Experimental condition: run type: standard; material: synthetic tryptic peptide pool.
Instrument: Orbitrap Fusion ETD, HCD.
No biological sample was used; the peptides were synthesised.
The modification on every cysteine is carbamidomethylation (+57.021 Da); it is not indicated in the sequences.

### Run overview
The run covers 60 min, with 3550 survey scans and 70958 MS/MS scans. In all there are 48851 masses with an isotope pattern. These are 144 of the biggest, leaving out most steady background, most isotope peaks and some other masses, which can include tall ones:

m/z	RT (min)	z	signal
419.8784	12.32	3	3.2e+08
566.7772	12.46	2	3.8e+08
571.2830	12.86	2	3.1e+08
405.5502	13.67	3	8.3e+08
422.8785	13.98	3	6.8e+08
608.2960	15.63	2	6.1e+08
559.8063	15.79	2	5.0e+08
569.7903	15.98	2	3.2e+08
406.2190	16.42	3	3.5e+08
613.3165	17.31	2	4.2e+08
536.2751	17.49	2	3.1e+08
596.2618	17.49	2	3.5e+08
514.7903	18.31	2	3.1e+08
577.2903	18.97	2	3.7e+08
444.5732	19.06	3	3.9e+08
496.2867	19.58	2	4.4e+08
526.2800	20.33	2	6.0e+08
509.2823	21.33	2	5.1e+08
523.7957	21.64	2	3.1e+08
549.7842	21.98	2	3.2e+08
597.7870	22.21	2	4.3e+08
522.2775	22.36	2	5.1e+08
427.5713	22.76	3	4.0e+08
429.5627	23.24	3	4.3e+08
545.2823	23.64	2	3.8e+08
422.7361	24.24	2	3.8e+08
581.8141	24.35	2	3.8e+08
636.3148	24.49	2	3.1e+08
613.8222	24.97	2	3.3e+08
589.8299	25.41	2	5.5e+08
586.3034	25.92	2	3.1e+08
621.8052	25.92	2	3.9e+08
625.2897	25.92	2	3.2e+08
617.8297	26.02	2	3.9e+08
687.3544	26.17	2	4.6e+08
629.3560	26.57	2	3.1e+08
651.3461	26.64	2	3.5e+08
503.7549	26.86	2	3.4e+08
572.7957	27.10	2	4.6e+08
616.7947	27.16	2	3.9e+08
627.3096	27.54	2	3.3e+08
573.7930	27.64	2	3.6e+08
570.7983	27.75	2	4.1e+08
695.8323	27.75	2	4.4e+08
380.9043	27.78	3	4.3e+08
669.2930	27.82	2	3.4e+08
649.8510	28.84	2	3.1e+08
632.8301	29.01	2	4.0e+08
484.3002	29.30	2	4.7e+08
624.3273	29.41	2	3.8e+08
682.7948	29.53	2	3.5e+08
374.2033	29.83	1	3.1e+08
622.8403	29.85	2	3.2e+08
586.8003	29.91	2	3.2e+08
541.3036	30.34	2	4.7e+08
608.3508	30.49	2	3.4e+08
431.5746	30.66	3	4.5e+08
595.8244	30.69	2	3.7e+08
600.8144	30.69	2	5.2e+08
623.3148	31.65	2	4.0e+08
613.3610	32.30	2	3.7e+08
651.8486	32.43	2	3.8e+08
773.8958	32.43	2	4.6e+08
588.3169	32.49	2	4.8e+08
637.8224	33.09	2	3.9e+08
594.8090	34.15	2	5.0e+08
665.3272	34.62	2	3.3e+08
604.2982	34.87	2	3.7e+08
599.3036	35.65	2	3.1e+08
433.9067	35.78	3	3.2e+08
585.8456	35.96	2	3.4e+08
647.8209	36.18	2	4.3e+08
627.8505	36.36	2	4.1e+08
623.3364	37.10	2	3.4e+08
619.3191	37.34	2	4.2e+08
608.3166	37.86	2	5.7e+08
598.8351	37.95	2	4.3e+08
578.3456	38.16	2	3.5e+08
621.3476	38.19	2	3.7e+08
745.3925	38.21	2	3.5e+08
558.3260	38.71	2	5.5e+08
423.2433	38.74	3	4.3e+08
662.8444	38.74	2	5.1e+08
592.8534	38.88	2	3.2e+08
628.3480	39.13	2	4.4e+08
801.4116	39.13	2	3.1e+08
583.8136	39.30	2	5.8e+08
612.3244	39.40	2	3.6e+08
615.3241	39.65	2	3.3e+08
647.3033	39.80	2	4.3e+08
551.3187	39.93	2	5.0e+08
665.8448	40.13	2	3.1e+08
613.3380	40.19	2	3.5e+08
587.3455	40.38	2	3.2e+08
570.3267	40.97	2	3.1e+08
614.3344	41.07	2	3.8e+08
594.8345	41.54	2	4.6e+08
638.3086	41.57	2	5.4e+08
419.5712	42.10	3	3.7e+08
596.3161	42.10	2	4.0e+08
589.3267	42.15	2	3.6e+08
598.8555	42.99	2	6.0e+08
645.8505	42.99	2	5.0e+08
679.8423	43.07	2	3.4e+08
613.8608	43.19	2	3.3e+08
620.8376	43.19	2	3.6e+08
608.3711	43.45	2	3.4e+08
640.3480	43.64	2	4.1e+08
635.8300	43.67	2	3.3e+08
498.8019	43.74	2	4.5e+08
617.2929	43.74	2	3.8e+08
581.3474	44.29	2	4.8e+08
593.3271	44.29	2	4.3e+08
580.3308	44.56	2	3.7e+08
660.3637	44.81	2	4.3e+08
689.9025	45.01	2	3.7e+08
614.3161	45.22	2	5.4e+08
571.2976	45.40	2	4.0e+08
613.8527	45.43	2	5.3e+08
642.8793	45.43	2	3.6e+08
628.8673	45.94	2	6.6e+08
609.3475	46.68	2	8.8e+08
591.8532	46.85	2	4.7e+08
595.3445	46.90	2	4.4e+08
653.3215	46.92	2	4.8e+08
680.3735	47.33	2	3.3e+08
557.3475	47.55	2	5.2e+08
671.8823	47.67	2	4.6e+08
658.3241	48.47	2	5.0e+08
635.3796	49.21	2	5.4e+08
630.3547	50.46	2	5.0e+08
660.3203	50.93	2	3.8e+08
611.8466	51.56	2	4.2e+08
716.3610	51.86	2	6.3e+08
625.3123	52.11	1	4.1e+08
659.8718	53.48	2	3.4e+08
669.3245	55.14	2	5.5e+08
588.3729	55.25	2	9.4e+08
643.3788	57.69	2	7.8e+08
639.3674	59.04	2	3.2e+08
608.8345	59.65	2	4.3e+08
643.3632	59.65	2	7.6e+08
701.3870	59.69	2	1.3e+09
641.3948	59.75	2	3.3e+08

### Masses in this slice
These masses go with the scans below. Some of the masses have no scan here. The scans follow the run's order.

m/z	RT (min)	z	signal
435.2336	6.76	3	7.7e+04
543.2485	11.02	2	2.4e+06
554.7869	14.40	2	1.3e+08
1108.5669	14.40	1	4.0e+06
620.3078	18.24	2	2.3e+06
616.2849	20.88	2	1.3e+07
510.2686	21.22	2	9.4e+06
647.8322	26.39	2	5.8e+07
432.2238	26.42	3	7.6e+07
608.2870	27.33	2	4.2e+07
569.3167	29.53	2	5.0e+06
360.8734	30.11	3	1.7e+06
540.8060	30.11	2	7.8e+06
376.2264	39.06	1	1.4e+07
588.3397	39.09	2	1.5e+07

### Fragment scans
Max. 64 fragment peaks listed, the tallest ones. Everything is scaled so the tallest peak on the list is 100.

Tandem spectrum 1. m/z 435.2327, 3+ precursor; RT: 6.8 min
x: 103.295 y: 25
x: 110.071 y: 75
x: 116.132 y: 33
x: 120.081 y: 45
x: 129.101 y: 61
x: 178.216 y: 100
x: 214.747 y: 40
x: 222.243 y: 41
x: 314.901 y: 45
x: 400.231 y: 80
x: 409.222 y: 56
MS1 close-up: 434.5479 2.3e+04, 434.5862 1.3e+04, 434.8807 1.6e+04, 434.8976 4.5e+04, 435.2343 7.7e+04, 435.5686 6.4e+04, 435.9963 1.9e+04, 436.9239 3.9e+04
Hits:
  KWMKTEGGAPAK - 0.25
Peaks accounted for: 129.101 y(1)-H2O

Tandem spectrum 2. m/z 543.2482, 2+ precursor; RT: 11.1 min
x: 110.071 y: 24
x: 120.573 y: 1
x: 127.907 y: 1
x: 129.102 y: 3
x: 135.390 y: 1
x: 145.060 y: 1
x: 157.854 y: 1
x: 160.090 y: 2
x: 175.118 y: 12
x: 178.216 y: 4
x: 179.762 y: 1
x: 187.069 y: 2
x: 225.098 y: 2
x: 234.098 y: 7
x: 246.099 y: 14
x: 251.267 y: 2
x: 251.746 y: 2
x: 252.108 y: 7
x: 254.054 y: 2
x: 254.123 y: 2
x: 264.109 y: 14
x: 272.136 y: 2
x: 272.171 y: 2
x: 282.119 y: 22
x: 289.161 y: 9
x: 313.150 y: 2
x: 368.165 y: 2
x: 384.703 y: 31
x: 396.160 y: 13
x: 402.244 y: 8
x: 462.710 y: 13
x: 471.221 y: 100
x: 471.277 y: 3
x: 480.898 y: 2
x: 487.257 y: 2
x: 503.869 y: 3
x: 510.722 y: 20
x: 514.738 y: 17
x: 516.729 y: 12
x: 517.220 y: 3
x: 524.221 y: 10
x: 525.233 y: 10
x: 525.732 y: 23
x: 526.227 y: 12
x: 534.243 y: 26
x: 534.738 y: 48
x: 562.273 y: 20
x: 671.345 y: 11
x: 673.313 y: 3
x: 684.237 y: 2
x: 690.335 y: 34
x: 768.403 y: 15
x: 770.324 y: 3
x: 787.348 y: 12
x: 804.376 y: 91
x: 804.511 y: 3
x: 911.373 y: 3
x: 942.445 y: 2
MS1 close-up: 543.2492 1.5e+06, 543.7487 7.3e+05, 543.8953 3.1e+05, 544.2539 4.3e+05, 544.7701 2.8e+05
Hits:
  GSHNQCLNR - 0.99
Peaks accounted for: 175.118 y(1), 289.161 y(2), 402.244 y(3), 562.273 y(4), 690.335 y(5), 804.376 y(6), 471.221 y(7)^2, 514.738 y(8)^2, 145.060 b(2), 282.119 b(3), 396.160 b(4), 524.221 b(5), 911.373 b(8), 272.136 y(2)-NH3, 673.313 y(5)-NH3, 787.348 y(6)-NH3, 462.710 y(7)-NH3^2, 264.109 b(3)-H2O, 254.123 a(3), 368.165 a(4), 534.243 prec-H2O^2, 534.738 prec-NH3^2, 225.098 int. SH, 252.108 int. HN, 110.071 H immonium

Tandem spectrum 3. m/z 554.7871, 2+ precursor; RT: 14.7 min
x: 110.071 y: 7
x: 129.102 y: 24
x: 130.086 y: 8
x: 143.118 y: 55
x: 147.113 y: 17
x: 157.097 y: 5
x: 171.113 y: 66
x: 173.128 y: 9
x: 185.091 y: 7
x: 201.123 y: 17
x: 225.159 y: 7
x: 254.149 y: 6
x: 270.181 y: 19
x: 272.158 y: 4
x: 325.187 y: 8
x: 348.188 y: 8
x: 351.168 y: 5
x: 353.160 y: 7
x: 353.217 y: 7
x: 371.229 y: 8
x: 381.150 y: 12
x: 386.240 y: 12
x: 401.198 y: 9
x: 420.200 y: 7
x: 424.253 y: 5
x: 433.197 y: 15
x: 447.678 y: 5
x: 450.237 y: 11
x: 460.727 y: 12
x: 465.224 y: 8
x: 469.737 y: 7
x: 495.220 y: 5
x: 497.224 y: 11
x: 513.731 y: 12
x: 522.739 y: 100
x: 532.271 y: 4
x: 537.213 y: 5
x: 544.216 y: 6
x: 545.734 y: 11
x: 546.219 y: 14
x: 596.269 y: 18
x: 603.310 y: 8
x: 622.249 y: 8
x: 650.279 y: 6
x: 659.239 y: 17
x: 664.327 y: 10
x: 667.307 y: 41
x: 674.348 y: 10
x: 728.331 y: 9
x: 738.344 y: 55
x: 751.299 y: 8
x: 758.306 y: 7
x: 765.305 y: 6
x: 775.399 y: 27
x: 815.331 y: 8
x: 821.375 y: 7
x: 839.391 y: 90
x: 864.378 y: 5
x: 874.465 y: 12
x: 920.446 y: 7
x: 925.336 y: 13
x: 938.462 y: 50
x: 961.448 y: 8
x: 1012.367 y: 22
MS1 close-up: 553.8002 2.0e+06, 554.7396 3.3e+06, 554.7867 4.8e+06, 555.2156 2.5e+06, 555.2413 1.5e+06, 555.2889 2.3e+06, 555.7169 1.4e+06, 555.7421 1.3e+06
Hits:
  AVVTAATM[Oxidation]SNK - 0.99
Peaks accounted for: 147.113 y(1), 348.188 y(3), 495.220 y(4), 596.269 y(5), 667.307 y(6), 738.344 y(7), 839.391 y(8), 420.200 y(8)^2, 938.462 y(9), 469.737 y(9)^2, 171.113 b(2), 270.181 b(3), 371.229 b(4), 129.102 y(1)-H2O, 130.086 y(1)-NH3, 532.271 y(5)-CH4SO, 603.310 y(6)-CH4SO, 650.279 y(6)-NH3, 674.348 y(7)-CH4SO, 775.399 y(8)-CH4SO, 821.375 y(8)-H2O, 874.465 y(9)-CH4SO, 920.446 y(9)-H2O, 460.727 y(9)-H2O^2, 353.217 b(4)-H2O, 424.253 b(5)-H2O, 143.118 a(2), 173.128 int. VT-CO, 201.123 int. VT, 254.149 int. VTA-H2O, 272.158 int. VTA

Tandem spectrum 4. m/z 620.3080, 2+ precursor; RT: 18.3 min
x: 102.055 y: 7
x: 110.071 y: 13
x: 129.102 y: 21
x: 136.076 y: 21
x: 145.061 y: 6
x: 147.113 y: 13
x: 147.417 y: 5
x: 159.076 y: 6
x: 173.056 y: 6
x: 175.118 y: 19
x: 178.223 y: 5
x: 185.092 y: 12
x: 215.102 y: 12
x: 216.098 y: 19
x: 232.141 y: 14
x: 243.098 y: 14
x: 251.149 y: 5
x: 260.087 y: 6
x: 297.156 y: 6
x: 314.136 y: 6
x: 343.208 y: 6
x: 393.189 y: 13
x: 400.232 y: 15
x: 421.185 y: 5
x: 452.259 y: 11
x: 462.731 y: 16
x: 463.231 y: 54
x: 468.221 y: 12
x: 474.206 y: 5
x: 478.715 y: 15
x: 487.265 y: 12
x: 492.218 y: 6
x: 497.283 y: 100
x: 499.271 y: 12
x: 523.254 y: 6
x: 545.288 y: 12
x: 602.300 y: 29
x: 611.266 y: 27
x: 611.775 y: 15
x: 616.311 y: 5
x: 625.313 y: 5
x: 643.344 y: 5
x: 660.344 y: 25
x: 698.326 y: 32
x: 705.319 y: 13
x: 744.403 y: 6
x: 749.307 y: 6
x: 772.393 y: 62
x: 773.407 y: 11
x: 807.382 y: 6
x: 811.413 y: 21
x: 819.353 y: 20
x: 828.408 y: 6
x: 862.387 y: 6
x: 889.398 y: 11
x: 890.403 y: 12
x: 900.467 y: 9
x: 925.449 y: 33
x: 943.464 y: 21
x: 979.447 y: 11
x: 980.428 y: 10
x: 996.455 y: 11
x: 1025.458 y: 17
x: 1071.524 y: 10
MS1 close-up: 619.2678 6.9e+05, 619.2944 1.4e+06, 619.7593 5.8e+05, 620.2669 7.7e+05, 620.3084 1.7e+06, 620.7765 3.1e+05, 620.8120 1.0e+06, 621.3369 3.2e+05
Hits: no peptide assigned

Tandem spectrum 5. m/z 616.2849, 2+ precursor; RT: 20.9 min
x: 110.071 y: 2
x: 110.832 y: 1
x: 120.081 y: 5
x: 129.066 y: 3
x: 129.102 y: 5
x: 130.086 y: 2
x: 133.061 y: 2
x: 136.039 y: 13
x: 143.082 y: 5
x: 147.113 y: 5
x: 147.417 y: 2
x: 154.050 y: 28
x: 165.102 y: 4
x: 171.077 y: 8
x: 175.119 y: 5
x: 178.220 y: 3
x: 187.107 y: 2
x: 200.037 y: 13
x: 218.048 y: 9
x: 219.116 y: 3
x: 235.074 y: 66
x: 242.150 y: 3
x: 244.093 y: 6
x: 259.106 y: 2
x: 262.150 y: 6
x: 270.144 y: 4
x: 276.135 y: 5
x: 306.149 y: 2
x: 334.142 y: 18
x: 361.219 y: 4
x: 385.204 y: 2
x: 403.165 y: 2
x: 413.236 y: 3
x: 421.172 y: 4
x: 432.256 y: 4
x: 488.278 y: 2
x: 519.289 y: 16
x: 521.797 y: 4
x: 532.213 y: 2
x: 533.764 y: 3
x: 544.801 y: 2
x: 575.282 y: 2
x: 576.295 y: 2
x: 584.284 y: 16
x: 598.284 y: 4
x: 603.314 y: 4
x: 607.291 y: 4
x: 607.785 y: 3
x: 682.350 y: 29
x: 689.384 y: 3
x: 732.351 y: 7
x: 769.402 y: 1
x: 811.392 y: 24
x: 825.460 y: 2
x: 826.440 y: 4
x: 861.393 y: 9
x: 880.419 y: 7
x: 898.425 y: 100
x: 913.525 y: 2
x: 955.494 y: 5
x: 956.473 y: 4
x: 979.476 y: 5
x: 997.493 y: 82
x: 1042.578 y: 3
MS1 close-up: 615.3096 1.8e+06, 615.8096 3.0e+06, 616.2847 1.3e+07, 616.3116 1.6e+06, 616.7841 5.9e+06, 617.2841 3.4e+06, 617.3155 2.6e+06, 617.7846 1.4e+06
Hits:
  SM[Oxidation]VSEYSAVSR - 0.99
Peaks accounted for: 175.119 y(1), 262.150 y(2), 361.219 y(3), 432.256 y(4), 519.289 y(5), 682.350 y(6), 811.392 y(7), 898.425 y(8), 997.493 y(9), 235.074 b(2), 334.142 b(3), 421.172 b(4), 880.419 y(8)-H2O, 979.476 y(9)-H2O, 171.077 b(2)-CH4SO, 270.144 b(3)-CH4SO, 403.165 b(4)-H2O, 306.149 a(3), 584.284 prec-CH4SO^2, 187.107 int. VS

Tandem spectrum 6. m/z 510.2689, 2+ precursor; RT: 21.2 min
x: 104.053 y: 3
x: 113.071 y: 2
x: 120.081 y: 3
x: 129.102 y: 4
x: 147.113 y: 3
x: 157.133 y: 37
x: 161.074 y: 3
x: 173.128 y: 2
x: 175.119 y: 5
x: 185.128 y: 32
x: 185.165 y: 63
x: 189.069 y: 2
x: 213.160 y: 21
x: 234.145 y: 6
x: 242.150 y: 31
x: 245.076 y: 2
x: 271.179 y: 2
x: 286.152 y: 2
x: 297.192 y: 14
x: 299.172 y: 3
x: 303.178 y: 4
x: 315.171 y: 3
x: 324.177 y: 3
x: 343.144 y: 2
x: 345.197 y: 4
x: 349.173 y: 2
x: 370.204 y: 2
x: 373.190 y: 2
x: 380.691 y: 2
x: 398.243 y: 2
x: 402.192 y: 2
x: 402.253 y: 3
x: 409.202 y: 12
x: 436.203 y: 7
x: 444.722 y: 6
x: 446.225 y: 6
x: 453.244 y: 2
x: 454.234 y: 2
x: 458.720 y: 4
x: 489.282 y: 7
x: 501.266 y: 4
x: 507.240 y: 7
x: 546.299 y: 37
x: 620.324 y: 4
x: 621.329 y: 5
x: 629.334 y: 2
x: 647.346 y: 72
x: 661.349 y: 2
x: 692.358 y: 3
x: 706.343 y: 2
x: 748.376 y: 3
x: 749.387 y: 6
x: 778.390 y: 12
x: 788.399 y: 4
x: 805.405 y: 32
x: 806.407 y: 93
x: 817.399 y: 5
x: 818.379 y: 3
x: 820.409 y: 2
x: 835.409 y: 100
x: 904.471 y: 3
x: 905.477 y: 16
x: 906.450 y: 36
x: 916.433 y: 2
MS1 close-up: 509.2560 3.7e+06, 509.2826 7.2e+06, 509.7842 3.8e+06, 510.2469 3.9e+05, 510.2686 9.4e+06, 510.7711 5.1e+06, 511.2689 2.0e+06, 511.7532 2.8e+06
Hits:
  LAGMTGSVQR - 0.99
Peaks accounted for: 175.119 y(1), 303.178 y(2), 489.282 y(4), 546.299 y(5), 647.346 y(6), 324.177 y(6)^2, 778.390 y(7), 835.409 y(8), 906.450 y(9), 185.128 b(2), 242.150 b(3), 373.190 b(4), 286.152 y(2)-NH3, 629.334 y(6)-H2O, 315.171 y(6)-H2O^2, 380.691 y(7)-H2O^2, 817.399 y(8)-H2O, 818.379 y(8)-NH3, 409.202 y(8)-H2O^2, 444.722 y(9)-H2O^2, 157.133 a(2), 345.197 a(4), 501.266 prec-H2O^2, 161.074 int. GM-CO, 189.069 int. GM, 104.053 M immonium

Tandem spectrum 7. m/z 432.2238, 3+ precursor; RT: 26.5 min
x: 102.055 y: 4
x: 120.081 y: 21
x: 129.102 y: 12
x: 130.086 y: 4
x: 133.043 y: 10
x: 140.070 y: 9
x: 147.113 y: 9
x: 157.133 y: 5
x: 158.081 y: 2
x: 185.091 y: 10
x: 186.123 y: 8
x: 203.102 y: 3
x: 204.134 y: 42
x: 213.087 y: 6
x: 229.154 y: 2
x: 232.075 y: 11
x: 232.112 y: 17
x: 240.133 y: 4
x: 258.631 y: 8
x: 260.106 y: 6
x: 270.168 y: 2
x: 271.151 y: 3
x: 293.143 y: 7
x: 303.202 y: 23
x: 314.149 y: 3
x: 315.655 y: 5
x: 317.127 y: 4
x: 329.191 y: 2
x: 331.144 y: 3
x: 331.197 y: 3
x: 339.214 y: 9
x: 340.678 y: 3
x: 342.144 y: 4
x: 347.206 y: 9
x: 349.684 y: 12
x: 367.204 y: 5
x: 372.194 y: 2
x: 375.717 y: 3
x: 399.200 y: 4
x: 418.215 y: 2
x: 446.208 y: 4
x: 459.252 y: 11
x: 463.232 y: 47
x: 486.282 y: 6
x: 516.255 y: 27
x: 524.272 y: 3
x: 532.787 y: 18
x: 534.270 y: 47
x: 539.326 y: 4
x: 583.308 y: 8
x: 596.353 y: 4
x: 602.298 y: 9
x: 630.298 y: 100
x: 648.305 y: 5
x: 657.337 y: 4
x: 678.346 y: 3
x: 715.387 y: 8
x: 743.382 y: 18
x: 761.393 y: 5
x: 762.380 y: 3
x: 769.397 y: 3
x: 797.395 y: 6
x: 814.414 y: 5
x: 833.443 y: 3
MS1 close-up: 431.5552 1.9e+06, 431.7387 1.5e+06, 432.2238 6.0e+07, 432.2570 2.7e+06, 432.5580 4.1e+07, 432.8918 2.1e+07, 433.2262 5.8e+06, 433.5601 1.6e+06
Hits:
  ETFRNLACVGK - 0.99
Peaks accounted for: 147.113 y(1), 204.134 y(2), 303.202 y(3), 463.232 y(4), 459.252 y(8)^2, 532.787 y(9)^2, 583.308 y(10)^2, 534.270 b(4), 648.305 b(5), 761.393 b(6), 129.102 y(1)-H2O, 130.086 y(1)-NH3, 186.123 y(2)-H2O, 446.208 y(4)-NH3, 524.272 y(9)-NH3^2, 213.087 b(2)-H2O, 516.255 b(4)-H2O, 258.631 b(4)-H2O^2, 630.298 b(5)-H2O, 315.655 b(5)-H2O^2, 743.382 b(6)-H2O, 372.194 b(6)-H2O^2, 814.414 b(7)-H2O, 102.055 a(1), 203.102 a(2), 232.075 int. AC, 232.112 int. CV-CO, 260.106 int. CV, 271.151 int. RN, 317.127 int. CVG, 331.144 int. ACV, 418.215 int. FRN, 120.081 F immonium, 133.043 C(cam) immonium

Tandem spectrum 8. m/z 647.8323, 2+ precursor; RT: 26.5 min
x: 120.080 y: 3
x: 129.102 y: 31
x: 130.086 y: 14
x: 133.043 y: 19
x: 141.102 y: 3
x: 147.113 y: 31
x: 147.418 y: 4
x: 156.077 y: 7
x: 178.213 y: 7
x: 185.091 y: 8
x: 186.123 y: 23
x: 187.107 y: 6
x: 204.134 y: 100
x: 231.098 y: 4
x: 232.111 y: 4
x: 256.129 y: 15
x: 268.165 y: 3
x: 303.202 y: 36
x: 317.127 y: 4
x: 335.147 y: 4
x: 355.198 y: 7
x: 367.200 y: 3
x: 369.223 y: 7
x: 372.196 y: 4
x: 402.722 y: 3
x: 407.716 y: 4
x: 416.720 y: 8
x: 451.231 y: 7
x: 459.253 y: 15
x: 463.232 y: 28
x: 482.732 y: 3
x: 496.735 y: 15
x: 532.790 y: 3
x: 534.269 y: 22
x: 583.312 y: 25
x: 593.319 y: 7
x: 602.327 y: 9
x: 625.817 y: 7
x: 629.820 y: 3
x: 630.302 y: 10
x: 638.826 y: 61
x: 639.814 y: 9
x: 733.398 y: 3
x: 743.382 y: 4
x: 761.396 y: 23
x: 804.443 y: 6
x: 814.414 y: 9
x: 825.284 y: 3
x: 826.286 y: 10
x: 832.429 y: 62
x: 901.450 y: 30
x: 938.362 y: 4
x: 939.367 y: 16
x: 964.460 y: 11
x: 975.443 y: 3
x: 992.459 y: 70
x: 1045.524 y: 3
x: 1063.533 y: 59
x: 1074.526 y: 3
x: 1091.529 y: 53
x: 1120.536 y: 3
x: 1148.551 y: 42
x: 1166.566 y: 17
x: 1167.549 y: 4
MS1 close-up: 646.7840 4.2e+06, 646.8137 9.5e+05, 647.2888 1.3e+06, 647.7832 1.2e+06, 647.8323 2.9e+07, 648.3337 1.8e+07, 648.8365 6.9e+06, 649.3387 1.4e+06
The same neutral mass as scan 7, at another charge and at about the same time. The peaks in common include scan 7's b(6), y(1), y(2), y(3), y(4), y(8)^2, y(9)^2 and y(10)^2.
Hits:
  ETFRNLACVGK - 0.99
Peaks accounted for: 147.113 y(1), 204.134 y(2), 303.202 y(3), 463.232 y(4), 459.253 y(8)^2, 532.790 y(9)^2, 583.312 y(10)^2, 231.098 b(2), 534.269 b(4), 761.396 b(6), 832.429 b(7), 416.720 b(7)^2, 992.459 b(8), 496.735 b(8)^2, 1091.529 b(9), 1148.551 b(10), 129.102 y(1)-H2O, 130.086 y(1)-NH3, 186.123 y(2)-H2O, 187.107 y(2)-NH3, 630.302 b(5)-H2O, 743.382 b(6)-H2O, 372.196 b(6)-H2O^2, 814.414 b(7)-H2O, 407.716 b(7)-H2O^2, 975.443 b(8)-NH3, 733.398 a(6), 804.443 a(7), 964.460 a(8), 1063.533 a(9), 638.826 prec-H2O^2, 317.127 int. CVG, 120.080 F immonium, 133.043 C(cam) immonium
Likely also present: SPAVIMDEDCR, charge 2, m/z 646.78; its peaks: 185.091 b(2), 256.129 b(3), 335.147 y(2), 355.198 b(4), 825.284 y(6), 938.362 y(7)

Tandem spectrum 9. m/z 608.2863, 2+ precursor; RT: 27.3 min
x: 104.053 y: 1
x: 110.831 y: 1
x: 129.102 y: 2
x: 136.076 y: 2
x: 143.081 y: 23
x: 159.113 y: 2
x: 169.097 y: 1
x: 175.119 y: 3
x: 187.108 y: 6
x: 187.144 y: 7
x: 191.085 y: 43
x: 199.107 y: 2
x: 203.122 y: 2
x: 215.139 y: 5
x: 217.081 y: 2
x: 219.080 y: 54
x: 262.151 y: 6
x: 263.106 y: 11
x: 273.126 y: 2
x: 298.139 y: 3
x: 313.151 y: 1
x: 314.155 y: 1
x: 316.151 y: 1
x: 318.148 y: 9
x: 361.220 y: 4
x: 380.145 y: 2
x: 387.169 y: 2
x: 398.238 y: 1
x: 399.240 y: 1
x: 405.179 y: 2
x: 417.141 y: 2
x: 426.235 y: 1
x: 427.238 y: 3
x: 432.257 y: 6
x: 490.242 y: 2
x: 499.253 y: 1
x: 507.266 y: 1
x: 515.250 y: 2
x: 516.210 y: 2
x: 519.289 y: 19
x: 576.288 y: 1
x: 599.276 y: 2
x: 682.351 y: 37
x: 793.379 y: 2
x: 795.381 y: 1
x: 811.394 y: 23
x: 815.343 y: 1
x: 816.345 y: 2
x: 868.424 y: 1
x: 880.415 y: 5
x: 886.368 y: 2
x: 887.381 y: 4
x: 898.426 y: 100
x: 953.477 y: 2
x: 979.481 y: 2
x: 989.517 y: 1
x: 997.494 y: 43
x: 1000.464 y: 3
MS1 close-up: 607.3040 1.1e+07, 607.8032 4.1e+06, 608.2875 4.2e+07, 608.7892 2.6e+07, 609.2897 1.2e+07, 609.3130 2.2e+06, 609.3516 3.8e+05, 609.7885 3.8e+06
Against scan 5, this peptide measures about 16.00 Da lighter. Shared peaks include that scan's y(2), y(3), y(4), y(5), y(6), y(7), y(8) and y(9). Moved by the same mass: scan 5's b(2) to 219.080, b(3) to 318.148, b(4) to 405.179.
Hits:
  SMVSEYSAVSR - 0.99
Peaks accounted for: 175.119 y(1), 262.151 y(2), 361.220 y(3), 432.257 y(4), 519.289 y(5), 682.351 y(6), 811.394 y(7), 898.426 y(8), 997.494 y(9), 499.253 y(9)^2, 219.080 b(2), 318.148 b(3), 405.179 b(4), 793.379 y(7)-H2O, 880.415 y(8)-H2O, 979.481 y(9)-H2O, 490.242 y(9)-H2O^2, 387.169 b(4)-H2O, 516.210 b(5)-H2O, 191.085 a(2), 599.276 prec-H2O^2, 159.113 int. VS-CO, 169.097 int. VS-H2O, 187.108 int. VS, 217.081 int. SE, 298.139 int. VSE-H2O, 316.151 int. VSE, 380.145 int. SEY, 104.053 M immonium, 136.076 Y immonium

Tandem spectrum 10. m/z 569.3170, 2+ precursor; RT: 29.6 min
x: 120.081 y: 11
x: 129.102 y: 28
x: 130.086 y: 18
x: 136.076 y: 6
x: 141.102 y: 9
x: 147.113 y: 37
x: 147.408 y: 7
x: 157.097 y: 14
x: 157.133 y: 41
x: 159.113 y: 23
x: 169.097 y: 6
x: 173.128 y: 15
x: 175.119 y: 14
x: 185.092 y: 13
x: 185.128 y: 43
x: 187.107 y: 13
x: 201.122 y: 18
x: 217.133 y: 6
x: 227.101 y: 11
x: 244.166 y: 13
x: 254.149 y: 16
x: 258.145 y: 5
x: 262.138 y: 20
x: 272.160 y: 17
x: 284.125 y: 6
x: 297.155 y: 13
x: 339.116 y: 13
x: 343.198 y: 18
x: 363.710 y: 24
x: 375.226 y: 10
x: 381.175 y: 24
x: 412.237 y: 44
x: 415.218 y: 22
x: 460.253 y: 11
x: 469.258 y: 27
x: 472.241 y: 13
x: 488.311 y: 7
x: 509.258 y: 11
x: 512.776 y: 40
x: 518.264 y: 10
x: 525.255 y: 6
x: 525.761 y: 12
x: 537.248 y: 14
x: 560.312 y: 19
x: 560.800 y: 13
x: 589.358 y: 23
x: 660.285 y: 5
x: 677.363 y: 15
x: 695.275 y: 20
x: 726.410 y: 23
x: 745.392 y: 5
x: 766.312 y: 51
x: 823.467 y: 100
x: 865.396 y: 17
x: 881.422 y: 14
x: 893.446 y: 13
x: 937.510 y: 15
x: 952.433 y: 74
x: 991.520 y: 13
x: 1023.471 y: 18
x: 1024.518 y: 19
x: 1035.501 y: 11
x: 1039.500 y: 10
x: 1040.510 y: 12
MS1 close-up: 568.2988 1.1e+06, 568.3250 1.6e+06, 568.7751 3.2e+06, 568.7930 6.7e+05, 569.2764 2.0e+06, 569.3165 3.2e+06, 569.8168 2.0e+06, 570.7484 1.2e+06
Hits:
  LSNPHTLLDK - 0.99
Peaks accounted for: 147.113 y(1), 262.138 y(2), 375.226 y(3), 488.311 y(4), 589.358 y(5), 726.410 y(6), 363.710 y(6)^2, 823.467 y(7), 412.237 y(7)^2, 937.510 y(8), 469.258 y(8)^2, 512.776 y(9)^2, 201.122 b(2), 991.520 b(9), 129.102 y(1)-H2O, 130.086 y(1)-NH3, 460.253 y(8)-H2O^2, 297.155 b(3)-H2O, 745.392 b(7)-H2O, 173.128 a(2), 560.312 prec-H2O^2, 560.800 prec-NH3^2, 677.363 int. PHTLLD

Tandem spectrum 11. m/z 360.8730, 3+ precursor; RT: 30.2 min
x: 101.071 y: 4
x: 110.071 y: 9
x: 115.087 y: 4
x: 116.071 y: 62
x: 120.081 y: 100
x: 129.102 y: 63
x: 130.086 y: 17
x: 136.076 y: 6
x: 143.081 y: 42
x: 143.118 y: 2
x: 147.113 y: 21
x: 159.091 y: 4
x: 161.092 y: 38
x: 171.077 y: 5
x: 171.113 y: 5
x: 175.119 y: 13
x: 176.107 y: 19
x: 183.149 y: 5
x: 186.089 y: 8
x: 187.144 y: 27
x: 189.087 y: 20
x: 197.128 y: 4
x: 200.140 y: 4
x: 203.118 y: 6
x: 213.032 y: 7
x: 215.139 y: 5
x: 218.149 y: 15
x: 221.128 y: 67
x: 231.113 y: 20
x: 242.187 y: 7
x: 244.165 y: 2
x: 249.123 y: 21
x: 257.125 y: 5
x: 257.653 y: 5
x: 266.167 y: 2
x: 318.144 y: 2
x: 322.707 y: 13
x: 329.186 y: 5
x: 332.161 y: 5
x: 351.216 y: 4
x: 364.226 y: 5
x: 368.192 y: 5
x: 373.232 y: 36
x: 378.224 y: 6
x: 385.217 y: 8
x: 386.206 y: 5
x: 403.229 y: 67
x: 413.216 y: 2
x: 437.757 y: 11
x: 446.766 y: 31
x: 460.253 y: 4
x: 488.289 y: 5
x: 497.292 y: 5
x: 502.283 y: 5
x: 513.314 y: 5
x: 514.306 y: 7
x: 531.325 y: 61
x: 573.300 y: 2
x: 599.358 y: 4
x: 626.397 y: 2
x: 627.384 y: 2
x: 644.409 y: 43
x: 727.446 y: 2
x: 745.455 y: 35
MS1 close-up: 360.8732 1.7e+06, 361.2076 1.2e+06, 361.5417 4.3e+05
Hits:
  STFTLKGQAK - 0.99
Peaks accounted for: 147.113 y(1), 218.149 y(2), 403.229 y(4), 531.325 y(5), 266.167 y(5)^2, 644.409 y(6), 322.707 y(6)^2, 745.455 y(7), 373.232 y(7)^2, 446.766 y(8)^2, 497.292 y(9)^2, 189.087 b(2), 129.102 y(1)-H2O, 130.086 y(1)-NH3, 200.140 y(2)-H2O, 385.217 y(4)-H2O, 386.206 y(4)-NH3, 257.653 y(5)-NH3^2, 627.384 y(6)-NH3, 727.446 y(7)-H2O, 364.226 y(7)-H2O^2, 437.757 y(8)-H2O^2, 488.289 y(9)-H2O^2, 171.077 b(2)-H2O, 318.144 b(3)-H2O, 161.092 a(2), 186.089 int. GQ, 187.144 int. TL-CO, 197.128 int. TL-H2O, 215.139 int. TL, 221.128 int. TF-CO, 231.113 int. TF-H2O, 242.187 int. LK, 249.123 int. TF, 257.125 int. GQA, 101.071 Q immonium, 120.081 F immonium

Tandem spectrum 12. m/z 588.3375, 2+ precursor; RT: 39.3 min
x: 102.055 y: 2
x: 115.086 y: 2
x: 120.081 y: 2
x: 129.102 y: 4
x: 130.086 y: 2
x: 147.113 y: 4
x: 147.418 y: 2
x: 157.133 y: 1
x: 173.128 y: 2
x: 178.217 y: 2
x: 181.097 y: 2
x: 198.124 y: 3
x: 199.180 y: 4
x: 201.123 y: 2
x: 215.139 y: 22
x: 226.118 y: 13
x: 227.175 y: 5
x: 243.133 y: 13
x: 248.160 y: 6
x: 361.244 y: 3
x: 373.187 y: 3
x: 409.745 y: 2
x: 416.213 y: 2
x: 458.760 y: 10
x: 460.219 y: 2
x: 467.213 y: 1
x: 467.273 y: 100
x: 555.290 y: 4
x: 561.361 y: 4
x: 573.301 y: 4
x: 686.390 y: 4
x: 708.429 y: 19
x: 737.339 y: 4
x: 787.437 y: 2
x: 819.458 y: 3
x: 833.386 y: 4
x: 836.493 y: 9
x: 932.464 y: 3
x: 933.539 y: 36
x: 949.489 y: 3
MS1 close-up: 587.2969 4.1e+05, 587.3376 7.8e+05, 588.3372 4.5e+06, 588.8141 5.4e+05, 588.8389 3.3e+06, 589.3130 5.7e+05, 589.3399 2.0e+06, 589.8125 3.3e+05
Hits:
  LEPQFSIITK - 0.99
Peaks accounted for: 147.113 y(1), 248.160 y(2), 361.244 y(3), 561.361 y(5), 708.429 y(6), 836.493 y(7), 933.539 y(8), 467.273 y(8)^2, 243.133 b(2), 129.102 y(1)-H2O, 130.086 y(1)-NH3, 819.458 y(7)-NH3, 409.745 y(7)-H2O^2, 458.760 y(8)-NH3^2, 215.139 a(2), 173.128 int. SI-CO, 198.124 int. PQ-CO, 199.180 int. II-CO, 201.123 int. SI, 226.118 int. PQ, 227.175 int. II, 373.187 int. PQF, 460.219 int. PQFS, 573.301 int. PQFSI, 686.390 int. PQFSII, 102.055 E immonium, 120.081 F immonium

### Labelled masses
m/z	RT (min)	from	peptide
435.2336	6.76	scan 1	KWMKTEGGAPAK (only a guess)
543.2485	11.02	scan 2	GSHNQCLNR
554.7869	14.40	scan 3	AVVTAATM[Oxidation]SNK
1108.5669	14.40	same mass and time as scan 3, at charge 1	AVVTAATM[Oxidation]SNK
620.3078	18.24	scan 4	unassigned
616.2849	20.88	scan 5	SM[Oxidation]VSEYSAVSR
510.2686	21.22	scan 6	LAGMTGSVQR
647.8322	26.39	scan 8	ETFRNLACVGK
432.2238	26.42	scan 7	ETFRNLACVGK
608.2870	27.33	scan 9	SMVSEYSAVSR
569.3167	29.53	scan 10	LSNPHTLLDK
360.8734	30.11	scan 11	STFTLKGQAK
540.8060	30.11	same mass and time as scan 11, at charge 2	STFTLKGQAK
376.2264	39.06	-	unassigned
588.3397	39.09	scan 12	LEPQFSIITK